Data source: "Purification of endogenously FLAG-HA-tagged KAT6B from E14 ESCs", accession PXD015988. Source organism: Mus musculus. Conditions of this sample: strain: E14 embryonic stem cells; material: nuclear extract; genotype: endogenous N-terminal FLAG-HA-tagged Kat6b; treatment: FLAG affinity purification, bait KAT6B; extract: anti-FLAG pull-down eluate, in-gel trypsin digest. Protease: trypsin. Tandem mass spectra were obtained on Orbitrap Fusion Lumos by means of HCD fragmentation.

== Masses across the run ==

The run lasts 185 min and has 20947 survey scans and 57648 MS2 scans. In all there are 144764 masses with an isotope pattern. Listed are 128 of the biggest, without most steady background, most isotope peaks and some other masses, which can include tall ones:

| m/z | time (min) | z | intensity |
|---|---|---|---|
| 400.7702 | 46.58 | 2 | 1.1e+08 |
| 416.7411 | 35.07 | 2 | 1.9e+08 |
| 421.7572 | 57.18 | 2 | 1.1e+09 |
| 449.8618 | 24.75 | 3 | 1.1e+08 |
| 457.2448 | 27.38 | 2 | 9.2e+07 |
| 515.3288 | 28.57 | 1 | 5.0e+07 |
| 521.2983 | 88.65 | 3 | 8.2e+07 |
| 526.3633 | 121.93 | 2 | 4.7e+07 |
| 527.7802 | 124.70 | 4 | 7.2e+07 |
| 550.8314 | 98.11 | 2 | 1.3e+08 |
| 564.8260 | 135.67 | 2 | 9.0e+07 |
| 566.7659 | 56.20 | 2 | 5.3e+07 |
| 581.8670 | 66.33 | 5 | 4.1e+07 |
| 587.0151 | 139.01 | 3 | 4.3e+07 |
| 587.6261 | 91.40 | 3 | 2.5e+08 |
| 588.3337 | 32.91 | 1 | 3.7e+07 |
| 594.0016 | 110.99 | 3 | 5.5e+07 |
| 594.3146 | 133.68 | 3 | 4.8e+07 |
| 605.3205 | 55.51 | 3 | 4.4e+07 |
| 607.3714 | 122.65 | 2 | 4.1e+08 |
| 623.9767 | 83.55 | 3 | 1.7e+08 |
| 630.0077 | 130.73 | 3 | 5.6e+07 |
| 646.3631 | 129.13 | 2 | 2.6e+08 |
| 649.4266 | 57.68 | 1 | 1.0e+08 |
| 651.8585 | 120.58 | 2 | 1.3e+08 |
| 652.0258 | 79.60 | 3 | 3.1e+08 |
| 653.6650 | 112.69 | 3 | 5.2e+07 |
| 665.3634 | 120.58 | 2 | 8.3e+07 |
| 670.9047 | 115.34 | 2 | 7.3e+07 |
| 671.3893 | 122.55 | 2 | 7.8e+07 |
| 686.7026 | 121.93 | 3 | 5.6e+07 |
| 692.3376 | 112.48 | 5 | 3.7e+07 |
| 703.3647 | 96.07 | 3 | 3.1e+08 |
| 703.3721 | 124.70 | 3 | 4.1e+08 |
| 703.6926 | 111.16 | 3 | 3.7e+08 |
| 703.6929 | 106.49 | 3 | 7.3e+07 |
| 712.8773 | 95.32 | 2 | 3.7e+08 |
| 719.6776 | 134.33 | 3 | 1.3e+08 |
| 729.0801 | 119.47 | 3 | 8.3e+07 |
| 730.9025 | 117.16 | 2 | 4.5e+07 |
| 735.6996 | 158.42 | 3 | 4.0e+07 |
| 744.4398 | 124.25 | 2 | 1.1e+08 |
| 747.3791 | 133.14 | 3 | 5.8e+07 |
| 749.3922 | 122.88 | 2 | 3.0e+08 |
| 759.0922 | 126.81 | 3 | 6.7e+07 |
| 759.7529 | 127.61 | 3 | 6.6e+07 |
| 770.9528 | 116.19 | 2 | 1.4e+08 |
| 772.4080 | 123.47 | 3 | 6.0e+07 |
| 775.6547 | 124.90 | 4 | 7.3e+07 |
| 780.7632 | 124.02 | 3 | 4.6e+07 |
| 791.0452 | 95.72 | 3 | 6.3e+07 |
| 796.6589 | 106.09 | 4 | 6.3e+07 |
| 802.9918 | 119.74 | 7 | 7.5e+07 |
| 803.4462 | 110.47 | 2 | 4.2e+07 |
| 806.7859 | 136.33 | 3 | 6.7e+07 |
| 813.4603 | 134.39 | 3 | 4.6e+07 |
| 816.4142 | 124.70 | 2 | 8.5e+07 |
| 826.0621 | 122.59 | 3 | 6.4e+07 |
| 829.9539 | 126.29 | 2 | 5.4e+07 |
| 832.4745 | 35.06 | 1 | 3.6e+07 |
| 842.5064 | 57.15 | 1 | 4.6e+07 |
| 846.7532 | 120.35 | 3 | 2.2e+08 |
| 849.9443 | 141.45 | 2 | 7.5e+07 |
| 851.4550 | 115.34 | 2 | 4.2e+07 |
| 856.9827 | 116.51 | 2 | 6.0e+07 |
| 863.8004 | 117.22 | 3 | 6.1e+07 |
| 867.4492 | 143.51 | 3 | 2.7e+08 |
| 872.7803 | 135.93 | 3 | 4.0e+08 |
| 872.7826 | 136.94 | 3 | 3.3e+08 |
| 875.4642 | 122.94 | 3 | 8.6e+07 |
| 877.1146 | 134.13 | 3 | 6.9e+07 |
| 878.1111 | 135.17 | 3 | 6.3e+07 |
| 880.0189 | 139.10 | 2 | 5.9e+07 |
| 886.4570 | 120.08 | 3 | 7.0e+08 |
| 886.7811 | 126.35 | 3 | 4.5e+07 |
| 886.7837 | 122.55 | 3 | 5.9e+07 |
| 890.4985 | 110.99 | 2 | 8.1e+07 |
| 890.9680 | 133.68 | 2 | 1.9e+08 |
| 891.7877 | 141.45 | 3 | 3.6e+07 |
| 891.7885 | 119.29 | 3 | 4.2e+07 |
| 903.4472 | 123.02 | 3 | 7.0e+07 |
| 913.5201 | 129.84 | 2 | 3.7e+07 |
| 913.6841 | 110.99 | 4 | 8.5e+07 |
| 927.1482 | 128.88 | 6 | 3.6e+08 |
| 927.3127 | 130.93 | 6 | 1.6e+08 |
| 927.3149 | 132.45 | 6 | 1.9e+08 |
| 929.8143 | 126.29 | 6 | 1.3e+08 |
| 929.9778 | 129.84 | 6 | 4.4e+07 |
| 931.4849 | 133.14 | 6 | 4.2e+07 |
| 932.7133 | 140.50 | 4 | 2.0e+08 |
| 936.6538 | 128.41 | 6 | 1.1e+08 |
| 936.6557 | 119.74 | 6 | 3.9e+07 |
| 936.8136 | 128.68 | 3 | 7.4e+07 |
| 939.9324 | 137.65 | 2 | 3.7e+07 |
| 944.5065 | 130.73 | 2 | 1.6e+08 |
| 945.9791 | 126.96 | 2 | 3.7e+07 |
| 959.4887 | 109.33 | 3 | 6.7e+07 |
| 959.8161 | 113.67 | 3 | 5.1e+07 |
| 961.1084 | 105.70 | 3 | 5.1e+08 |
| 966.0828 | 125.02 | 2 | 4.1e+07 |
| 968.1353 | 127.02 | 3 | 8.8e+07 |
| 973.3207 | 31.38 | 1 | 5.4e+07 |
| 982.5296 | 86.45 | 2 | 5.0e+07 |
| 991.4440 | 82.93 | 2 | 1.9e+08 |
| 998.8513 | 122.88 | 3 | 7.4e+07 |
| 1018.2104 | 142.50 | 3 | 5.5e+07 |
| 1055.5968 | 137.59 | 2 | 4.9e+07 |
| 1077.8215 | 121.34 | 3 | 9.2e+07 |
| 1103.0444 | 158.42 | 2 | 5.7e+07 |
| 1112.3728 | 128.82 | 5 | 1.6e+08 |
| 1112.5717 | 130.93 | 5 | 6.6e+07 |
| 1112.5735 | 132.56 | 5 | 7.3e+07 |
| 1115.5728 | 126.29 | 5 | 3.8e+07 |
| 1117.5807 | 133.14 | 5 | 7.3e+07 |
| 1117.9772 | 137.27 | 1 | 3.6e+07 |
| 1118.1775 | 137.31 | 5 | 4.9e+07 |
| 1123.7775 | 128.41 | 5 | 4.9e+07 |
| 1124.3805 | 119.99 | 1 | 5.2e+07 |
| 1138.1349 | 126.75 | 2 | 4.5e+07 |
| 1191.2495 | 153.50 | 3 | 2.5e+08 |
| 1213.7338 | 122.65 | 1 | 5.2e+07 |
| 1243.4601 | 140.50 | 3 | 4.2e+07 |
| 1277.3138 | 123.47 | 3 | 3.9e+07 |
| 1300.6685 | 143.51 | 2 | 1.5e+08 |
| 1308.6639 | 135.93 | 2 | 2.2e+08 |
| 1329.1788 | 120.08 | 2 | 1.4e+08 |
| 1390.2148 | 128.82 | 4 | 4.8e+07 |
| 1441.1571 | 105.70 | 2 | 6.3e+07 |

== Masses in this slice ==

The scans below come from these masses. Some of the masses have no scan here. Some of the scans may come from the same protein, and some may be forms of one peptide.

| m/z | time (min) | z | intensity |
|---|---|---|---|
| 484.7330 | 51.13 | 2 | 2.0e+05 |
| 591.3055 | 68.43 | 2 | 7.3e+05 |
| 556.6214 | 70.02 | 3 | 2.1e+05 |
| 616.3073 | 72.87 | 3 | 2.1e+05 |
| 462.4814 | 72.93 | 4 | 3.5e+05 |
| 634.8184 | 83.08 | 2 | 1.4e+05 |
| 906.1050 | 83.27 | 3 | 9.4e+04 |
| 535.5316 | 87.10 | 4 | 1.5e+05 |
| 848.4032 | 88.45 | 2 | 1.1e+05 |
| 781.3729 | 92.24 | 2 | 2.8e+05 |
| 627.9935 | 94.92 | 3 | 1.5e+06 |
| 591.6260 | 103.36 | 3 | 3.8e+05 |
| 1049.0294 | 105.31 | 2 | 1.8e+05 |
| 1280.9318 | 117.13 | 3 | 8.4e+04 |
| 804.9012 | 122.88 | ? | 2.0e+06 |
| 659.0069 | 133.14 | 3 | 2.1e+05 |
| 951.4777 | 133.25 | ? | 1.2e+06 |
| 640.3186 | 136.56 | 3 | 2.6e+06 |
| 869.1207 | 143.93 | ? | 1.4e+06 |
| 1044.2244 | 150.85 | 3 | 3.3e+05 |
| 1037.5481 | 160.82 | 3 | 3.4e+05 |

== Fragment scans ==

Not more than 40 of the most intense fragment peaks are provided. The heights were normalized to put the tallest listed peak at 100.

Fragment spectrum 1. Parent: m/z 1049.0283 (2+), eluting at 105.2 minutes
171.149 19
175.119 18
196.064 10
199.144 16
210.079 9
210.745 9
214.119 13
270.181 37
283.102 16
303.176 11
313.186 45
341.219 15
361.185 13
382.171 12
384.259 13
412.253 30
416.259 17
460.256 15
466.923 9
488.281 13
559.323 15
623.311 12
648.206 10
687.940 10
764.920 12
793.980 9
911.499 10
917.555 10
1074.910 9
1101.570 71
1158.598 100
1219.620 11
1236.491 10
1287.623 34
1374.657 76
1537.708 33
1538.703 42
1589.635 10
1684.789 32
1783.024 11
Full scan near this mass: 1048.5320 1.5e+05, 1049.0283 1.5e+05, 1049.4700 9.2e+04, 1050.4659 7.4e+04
Ion assignments: 175.12 y1 | 303.18 y2 | 416.26 y3 | 1538.70 y14 | 199.14 b2 | 270.18 b3 | 341.22 b4 | 412.25 b5 | 559.32 b6 | 171.15 a2 | 384.26 a5 | 214.12 int(AAA) | 313.19 int(VAAA) | 361.19 int(AAAF)
Best match: VVAAAFYSEGPTGSC(cam)ALLQR (90%)
Source protein: ATP-dependent RNA helicase DDX51 (Ddx51, Q6P9R1)

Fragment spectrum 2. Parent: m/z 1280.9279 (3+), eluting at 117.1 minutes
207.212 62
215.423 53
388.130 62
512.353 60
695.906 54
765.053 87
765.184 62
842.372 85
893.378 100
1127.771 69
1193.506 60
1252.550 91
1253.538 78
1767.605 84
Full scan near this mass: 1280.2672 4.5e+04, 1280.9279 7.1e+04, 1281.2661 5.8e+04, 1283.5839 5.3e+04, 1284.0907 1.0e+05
Ion assignments: 893.38 y7 | 1252.55 y10 | 842.37 y14^2
Best match: VADAFSPASVDNQLNAQLAAGNPGYNPYVEC(cam)QDSVR with an M+3 precursor (20%); else VADAFSPASVDNQLNAQLAAGN(deam)PGYNPYVEC(cam)QDSVR with an M+2 precursor (10%); else VADAFSPASVDN(deam)QLNAQLAAGNPGYNPYVEC(cam)QDSVR with an M+2 precursor (10%); else VADAFSPASVDNQLN(deam)AQLAAGNPGYNPYVEC(cam)QDSVR with an M+2 precursor (10%)
The extra dalton could be deamidation or an isotope peak.
Source protein: Lipolysis-stimulated lipoprotein receptor (Lsr, Q99KG5), if the peptide is right

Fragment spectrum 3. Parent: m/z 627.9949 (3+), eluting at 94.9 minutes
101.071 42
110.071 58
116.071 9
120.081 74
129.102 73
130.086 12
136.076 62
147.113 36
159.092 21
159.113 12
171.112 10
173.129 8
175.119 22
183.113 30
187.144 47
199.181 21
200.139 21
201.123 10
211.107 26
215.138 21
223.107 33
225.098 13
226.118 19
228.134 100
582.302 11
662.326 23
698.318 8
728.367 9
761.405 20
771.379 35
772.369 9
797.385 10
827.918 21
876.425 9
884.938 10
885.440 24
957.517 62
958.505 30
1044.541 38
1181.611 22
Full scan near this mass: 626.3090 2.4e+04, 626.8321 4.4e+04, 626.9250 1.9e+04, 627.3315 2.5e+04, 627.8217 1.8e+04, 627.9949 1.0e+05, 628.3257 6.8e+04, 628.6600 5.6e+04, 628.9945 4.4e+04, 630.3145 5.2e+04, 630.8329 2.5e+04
Ion assignments: 175.12 y1 | 662.33 y5 | 761.41 y6 | 957.52 y8 | 1044.54 y9 | 1181.61 y10 | 771.38 y13^2 | 827.92 y14^2 | 884.94 y15^2 | 228.13 b2 | 582.30 y10-18^2 | 876.43 y15-17^2 | 211.11 b2-17 | 200.14 a2 | 173.13 int(LS-28) | 183.11 int(LS-18) | 201.12 int(LS) | 225.10 int(HS) | 110.07 immonium H
Best match: LNLSC(cam)IHSPVVNELMR (99%)
Source protein: Nucleolar protein 58 (Nop58, Q6DFW4)

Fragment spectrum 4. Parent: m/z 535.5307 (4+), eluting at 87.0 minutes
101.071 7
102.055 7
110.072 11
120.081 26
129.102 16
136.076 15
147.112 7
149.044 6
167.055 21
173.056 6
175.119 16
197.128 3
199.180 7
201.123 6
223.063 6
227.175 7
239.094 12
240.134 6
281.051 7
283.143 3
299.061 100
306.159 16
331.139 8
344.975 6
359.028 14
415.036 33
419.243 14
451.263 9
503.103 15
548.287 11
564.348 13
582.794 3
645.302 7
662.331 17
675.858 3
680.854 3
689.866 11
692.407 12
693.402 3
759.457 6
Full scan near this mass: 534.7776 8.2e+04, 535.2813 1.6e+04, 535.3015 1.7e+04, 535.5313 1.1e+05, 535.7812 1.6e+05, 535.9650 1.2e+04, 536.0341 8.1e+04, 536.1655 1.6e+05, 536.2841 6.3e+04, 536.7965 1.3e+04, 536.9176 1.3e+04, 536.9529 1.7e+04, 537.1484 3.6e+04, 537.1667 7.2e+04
Ion assignments: 175.12 y1 | 306.16 y2 | 419.24 y3 | 548.29 y4 | 662.33 y5 | 689.87 b12^2 | 645.30 y5-17 | 240.13 b2-18 | 582.79 b10-18^2 | 680.85 b12-18^2 | 102.06 a1 | 110.07 immonium H
Best match: EKLNLSC(cam)IHSPVVNELMR (90%)
Source protein: Nucleolar protein 58 (Nop58, Q6DFW4)

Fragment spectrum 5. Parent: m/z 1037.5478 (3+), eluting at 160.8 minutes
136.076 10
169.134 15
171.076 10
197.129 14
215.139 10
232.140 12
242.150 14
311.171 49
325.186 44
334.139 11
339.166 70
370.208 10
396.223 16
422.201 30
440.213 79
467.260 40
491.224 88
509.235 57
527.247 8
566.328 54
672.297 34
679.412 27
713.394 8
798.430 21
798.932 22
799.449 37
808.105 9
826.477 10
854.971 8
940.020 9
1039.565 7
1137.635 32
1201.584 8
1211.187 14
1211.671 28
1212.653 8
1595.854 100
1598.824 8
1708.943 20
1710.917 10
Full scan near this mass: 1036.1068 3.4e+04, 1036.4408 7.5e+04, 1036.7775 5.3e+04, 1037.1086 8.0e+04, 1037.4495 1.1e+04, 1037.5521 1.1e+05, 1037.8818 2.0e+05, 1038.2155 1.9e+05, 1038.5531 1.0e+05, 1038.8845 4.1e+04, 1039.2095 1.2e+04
Ion assignments: 232.14 y2 | 799.45 y7 | 1201.58 y11 | 1595.85 y15 | 798.43 y15^2 | 1708.94 y16 | 854.97 y16^2 | 940.02 y18^2 | 1039.57 y20^2 | 1137.64 y22^2 | 1211.19 y23^2 | 339.17 b4 | 440.21 b5 | 527.25 b6 | 422.20 b5-18 | 509.24 b6-18 | 672.30 b7-18 | 311.17 a4 | 169.13 int(PV-28) | 197.13 int(PV) | 215.14 int(IT) | 242.15 int(AAV) | 325.19 int(PVQ) | 370.21 int(VQAA) | 396.22 int(PVQA) | 467.26 int(PVQAA) | 566.33 int(PVQAAV) | 136.08 immonium Y | 798.93 y15^2 isotope
Best match: AN(-nh3)GITSYFPVQAAVIPALLESADHGFLIGR (35%)
Source protein: ATP-dependent RNA helicase DDX51 (Ddx51, Q6P9R1), if the peptide is right

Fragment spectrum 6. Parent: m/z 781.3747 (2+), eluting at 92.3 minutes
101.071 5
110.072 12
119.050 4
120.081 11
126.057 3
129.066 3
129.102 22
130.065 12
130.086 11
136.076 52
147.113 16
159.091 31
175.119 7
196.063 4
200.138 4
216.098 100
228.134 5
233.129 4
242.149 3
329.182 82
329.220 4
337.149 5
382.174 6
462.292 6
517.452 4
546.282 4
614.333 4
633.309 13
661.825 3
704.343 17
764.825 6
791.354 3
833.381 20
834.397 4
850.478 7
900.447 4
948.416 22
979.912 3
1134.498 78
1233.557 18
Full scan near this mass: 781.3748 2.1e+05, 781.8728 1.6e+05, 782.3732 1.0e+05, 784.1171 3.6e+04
Ion assignments: 175.12 y1 | 546.28 y4 | 633.31 y5 | 704.34 y6 | 833.38 y7 | 948.42 y8 | 1134.50 y9 | 1233.56 y10 | 216.10 b2 | 329.18 b3 | 614.33 b5 | 200.14 int(NL-28) | 228.13 int(NL) | 101.07 immonium Q | 159.09 immonium W
Best match: TNLVWDEASGQWR (99%)
Source protein: Ribosome biogenesis regulatory protein homolog (Rrs1, Q9CYH6)

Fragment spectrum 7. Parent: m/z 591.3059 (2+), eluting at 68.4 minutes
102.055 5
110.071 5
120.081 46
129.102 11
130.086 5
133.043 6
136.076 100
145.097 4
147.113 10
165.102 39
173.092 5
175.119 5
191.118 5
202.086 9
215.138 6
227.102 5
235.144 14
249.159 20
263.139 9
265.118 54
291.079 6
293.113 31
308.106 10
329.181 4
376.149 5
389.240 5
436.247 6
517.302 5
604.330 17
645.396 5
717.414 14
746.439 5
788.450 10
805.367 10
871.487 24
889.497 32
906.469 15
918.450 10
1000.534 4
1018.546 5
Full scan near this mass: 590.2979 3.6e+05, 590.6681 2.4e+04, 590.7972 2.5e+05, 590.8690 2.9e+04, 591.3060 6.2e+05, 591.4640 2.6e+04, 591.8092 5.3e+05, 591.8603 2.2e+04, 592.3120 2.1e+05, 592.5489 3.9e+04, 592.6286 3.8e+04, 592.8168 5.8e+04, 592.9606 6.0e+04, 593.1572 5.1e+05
Ion assignments: 147.11 y1 | 389.24 y3 | 517.30 y4 | 604.33 y5 | 717.41 y6 | 788.45 y7 | 889.50 y8 | 1018.55 y9 | 293.11 b2 | 129.10 y1-18 | 130.09 y1-17 | 871.49 y8-18 | 436.25 y8-18^2 | 1000.53 y9-18 | 376.15 b3-18 | 265.12 a2 | 145.10 int(TA-28) | 173.09 int(TA) | 329.18 int(LSQ) | 102.06 immonium E | 136.08 immonium Y
Best match: YETALSQLEK (99%)
Source protein: ATP-dependent RNA helicase DDX51 (Ddx51, Q6P9R1)

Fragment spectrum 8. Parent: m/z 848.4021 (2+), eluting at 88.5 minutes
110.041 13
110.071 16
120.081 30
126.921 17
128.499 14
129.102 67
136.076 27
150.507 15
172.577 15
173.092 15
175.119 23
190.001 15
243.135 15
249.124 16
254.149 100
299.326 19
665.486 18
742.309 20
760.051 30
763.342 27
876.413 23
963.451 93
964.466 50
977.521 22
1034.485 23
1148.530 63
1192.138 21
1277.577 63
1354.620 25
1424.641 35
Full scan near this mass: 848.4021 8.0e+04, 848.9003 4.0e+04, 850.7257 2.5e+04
Ion assignments: 175.12 y1 | 763.34 y6 | 876.41 y7 | 963.45 y8 | 1034.49 y9 | 1148.53 y10 | 1277.58 y11 | 1424.64 y12 | 173.09 b2 | 254.15 b3-18 | 120.08 immonium F
Best match: ATVFENASIC(cam)DEIAR (99%)
Source protein: Transforming growth factor beta regulator 1 (Tbrg1, Q3UB74)

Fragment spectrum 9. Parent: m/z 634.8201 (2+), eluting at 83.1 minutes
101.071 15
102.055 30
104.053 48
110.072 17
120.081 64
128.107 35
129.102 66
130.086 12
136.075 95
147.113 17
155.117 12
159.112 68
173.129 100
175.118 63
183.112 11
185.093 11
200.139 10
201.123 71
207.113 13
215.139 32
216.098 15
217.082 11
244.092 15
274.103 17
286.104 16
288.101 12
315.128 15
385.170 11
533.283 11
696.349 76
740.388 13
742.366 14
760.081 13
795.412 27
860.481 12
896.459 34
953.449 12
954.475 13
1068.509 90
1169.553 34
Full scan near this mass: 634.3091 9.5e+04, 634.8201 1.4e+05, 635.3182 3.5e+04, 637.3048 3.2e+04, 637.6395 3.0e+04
Ion assignments: 175.12 y1 | 533.28 y4 | 696.35 y5 | 795.41 y6 | 896.46 y7 | 1068.51 y9 | 1169.55 y10 | 201.12 b2 | 183.11 b2-18 | 173.13 a2 | 217.08 int(DT) | 274.10 int(TGD) | 104.05 immonium M | 136.08 immonium Y
Best match: VTGDTVYNMLR (99%)
Source protein: Spliceosome-associated protein CWC27 homolog (Cwc27, Q3TKY6)

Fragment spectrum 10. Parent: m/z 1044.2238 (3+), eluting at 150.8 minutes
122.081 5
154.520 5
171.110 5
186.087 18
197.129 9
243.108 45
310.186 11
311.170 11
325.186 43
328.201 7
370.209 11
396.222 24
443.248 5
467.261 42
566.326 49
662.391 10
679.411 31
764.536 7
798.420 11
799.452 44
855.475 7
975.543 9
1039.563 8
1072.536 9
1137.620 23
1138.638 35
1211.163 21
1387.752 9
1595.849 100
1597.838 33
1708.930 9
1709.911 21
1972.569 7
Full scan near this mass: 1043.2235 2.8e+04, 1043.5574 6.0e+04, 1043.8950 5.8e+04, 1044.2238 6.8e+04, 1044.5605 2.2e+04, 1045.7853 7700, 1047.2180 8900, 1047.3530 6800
Ion assignments: 662.39 y6 | 799.45 y7 | 1072.54 y10 | 1595.85 y15 | 798.42 y15^2 | 1708.93 y16 | 975.54 y19^2 | 1039.56 y20^2 | 1137.62 y22^2 | 1211.16 y23^2 | 186.09 b2 | 243.11 b3 | 328.20 y3-17 | 171.11 int(GI) | 197.13 int(PV) | 325.19 int(PVQ) | 370.21 int(VQAA) | 396.22 int(PVQA) | 443.25 int(LLES) | 467.26 int(PVQAA) | 566.33 int(PVQAAV)
Best match: ANGITSYFPVQAAVIPALLESADHGFLIGR with an M+3 precursor (90%)
Source protein: ATP-dependent RNA helicase DDX51 (Ddx51, Q6P9R1)

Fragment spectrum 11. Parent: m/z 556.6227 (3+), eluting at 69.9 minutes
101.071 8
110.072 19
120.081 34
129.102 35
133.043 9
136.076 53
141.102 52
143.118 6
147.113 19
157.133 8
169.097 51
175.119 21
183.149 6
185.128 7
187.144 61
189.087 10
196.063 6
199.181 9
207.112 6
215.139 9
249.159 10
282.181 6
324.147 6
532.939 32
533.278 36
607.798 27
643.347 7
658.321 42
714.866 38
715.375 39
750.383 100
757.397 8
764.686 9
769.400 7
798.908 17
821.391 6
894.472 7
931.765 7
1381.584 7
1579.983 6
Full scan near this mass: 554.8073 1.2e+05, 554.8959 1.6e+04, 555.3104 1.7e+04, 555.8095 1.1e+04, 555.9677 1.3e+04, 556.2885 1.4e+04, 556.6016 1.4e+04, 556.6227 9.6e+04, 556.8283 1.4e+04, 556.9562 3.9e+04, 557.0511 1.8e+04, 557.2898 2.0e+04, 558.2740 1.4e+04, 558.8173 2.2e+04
Ion assignments: 175.12 y1 | 607.80 y9^2 | 658.32 y10^2 | 714.87 y11^2 | 750.38 y12^2 | 798.91 y13^2 | 532.94 y13^3 | 169.10 b2 | 141.10 a2 | 157.13 int(AL-28) | 185.13 int(AL) | 187.14 int(LT-28) | 215.14 int(LT) | 282.18 int(PAL) | 533.28 y13^3 isotope
Best match: APALTPIRDEEWNR (90%)
Source protein: Lipolysis-stimulated lipoprotein receptor (Lsr, Q99KG5)

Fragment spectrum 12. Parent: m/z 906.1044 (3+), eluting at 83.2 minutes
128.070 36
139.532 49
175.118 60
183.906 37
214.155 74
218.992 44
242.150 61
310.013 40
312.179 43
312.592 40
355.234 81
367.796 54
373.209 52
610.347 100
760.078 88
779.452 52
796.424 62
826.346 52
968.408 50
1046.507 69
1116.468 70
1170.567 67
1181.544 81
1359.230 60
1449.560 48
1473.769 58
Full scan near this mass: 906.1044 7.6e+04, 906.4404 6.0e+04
Ion assignments: 175.12 y1 | 312.18 y2 | 610.35 y5 | 1170.57 y11 | 242.15 b2 | 355.23 b3 | 214.16 a2
Best match: QLLLDC(cam)GLGNGSSTESGTESVVAQHR with an M+1 precursor (50%); else QLLLDC(cam)GLGN(deam)GSSTESGTESVVAQHR (5%)
The extra dalton could be deamidation or an isotope peak.
Source protein: B-TFIID TATA-box binding protein associated factor 1 (Btaf1, E9QAE3), if the peptide is right

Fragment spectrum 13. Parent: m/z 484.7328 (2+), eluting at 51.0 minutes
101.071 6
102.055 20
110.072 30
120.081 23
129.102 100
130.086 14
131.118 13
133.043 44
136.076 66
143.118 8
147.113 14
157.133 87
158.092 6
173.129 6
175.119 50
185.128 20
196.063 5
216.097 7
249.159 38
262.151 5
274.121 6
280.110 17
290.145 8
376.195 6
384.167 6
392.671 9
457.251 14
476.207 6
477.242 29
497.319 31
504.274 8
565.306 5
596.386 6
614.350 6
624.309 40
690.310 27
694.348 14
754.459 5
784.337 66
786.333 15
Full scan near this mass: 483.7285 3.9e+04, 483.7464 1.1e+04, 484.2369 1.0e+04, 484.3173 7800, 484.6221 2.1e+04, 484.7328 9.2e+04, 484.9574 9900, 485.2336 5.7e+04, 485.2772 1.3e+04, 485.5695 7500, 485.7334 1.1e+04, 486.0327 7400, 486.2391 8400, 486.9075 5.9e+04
Ion assignments: 175.12 y1 | 262.15 y2 | 376.20 y3 | 477.24 y4 | 624.31 y5 | 784.34 y6 | 392.67 y6^2 | 185.13 b2 | 158.09 y1-17 | 157.13 a2 | 120.08 immonium F | 133.04 immonium C(cam)
Best match: ALC(cam)FTNSR (99%)
Source protein: ATP-dependent RNA helicase DDX51 (Ddx51, Q6P9R1)

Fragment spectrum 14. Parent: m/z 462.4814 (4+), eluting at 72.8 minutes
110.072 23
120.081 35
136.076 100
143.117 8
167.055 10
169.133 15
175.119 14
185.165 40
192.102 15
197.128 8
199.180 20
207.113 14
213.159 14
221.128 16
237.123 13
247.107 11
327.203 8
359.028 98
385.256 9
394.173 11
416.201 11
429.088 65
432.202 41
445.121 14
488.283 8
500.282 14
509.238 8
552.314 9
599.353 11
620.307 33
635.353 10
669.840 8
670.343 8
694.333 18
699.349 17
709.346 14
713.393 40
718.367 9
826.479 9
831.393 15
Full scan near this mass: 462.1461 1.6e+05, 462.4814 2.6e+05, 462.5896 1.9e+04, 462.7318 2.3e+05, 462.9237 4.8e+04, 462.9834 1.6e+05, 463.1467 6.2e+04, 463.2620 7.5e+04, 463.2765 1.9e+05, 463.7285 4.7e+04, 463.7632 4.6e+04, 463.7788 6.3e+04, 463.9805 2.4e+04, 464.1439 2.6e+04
Ion assignments: 175.12 y1 | 432.20 y3 | 694.33 y5 | 831.39 y6 | 416.20 y6^2 | 620.31 y10^2 | 669.84 y11^2 | 718.37 y12^2 | 509.24 b4 | 247.11 b2-18 | 394.17 b3-18 | 699.35 b12-18^2 | 237.12 a2 | 169.13 int(PV-28) | 197.13 int(PV) | 110.07 immonium H | 120.08 immonium F | 136.08 immonium Y | 670.34 y11^2 isotope
Best match: YTFPVGLTHHYVPC(cam)R (99%)
Source protein: ATP-dependent RNA helicase DDX51 (Ddx51, Q6P9R1)
Probably co-isolated: VLNVDIPR [z=2] - 213.16 b2 | 327.20 b3 | 385.26 y3 | 500.28 y4 | 599.35 y5 | 713.39 y6 | 826.48 y7

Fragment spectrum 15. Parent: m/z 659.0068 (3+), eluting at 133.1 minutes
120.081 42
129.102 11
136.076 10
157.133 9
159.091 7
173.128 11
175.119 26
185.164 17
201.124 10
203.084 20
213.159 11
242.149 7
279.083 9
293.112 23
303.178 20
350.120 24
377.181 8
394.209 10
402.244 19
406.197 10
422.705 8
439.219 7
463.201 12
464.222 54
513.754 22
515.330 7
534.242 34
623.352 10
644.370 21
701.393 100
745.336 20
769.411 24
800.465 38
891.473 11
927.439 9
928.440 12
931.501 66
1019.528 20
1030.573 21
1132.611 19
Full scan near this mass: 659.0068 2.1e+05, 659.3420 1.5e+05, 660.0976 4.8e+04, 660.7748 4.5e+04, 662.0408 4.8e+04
Ion assignments: 175.12 y1 | 303.18 y3 | 402.24 y4 | 515.33 y5 | 644.37 y6 | 701.39 y7 | 800.47 y8 | 931.50 y9 | 1030.57 y10 | 279.08 b2 | 350.12 b3 | 463.20 b4 | 534.24 b5 | 745.34 b7 | 927.44 b9-18 | 173.13 int(VT-28) | 185.16 int(LV-28) | 201.12 int(VT) | 203.08 int(MA) | 213.16 int(LV)
Best match: M(ox)MAIAPNVTVMVGELVGAR (60%); else MM(ox)AIAPNVTVMVGELVGAR (40%)
The peaks do not settle the modification site.
Source protein: Nucleolar protein 58 (Nop58, Q6DFW4)

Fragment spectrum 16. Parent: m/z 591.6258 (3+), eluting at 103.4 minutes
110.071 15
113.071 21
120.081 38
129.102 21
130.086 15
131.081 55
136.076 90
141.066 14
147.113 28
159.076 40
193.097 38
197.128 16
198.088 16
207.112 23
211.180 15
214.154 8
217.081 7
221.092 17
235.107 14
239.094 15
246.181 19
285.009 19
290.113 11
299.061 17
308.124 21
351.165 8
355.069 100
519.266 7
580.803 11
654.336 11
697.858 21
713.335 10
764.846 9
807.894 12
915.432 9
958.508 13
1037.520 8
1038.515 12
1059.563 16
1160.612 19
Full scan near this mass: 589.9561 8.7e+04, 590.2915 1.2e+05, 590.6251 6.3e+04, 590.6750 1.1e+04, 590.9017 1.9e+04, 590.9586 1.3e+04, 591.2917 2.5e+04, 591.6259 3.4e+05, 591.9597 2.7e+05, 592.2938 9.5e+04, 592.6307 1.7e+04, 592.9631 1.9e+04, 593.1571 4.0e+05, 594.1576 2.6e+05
Ion assignments: no assignments
Best match: not identified

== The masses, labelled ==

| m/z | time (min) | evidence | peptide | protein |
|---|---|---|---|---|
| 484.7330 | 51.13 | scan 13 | ALC(cam)FTNSR | Ddx51 |
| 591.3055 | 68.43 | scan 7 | YETALSQLEK | Ddx51 |
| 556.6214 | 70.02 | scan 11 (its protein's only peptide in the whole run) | APALTPIRDEEWNR | Lsr (rests on one peptide) |
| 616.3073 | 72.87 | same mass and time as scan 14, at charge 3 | YTFPVGLTHHYVPC(cam)R | Ddx51 |
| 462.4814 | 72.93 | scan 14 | YTFPVGLTHHYVPC(cam)R | Ddx51 |
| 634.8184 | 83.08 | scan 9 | VTGDTVYNMLR | Cwc27 |
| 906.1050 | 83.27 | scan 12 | QLLLDC(cam)GLGNGSSTESGTESVVAQHR with an M+1 precursor (uncertain) | Btaf1, if the peptide is right |
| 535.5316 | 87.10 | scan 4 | EKLNLSC(cam)IHSPVVNELMR | Nop58 |
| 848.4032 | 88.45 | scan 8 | ATVFENASIC(cam)DEIAR | Tbrg1 |
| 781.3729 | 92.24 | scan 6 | TNLVWDEASGQWR | Rrs1 |
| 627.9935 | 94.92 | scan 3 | LNLSC(cam)IHSPVVNELMR | Nop58 |
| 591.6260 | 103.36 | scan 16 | unknown | - |
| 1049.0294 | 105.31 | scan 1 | VVAAAFYSEGPTGSC(cam)ALLQR | Ddx51 |
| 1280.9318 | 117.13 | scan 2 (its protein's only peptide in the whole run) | VADAFSPASVDNQLNAQLAAGNPGYNPYVEC(cam)QDSVR with an M+3 precursor (only a guess) | Lsr, if the peptide is right (rests on one peptide) |
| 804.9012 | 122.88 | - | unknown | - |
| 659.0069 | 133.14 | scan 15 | M(ox)MAIAPNVTVMVGELVGAR (site uncertain) | Nop58 |
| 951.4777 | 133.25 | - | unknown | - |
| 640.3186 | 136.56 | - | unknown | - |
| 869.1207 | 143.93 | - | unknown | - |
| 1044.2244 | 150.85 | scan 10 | ANGITSYFPVQAAVIPALLESADHGFLIGR with an M+3 precursor | Ddx51 |
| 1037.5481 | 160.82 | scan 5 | AN(-nh3)GITSYFPVQAAVIPALLESADHGFLIGR (only a guess) | Ddx51, if the peptide is right |

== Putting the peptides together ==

- Scans 1, 7, 10, 13 and 14: 5 peptides of ATP-dependent RNA helicase DDX51 (Ddx51, Q6P9R1). These scans cover residues 187-216, 360-379, 446-460, 480-487 and 619-628 of its 639 residues. Scan 5 may belong here too.
- Scans 3, 4 and 15: 3 peptides of Nucleolar protein 58 (Nop58, Q6DFW4). These scans cover residues 100-117 and 279-297 of its 536 residues.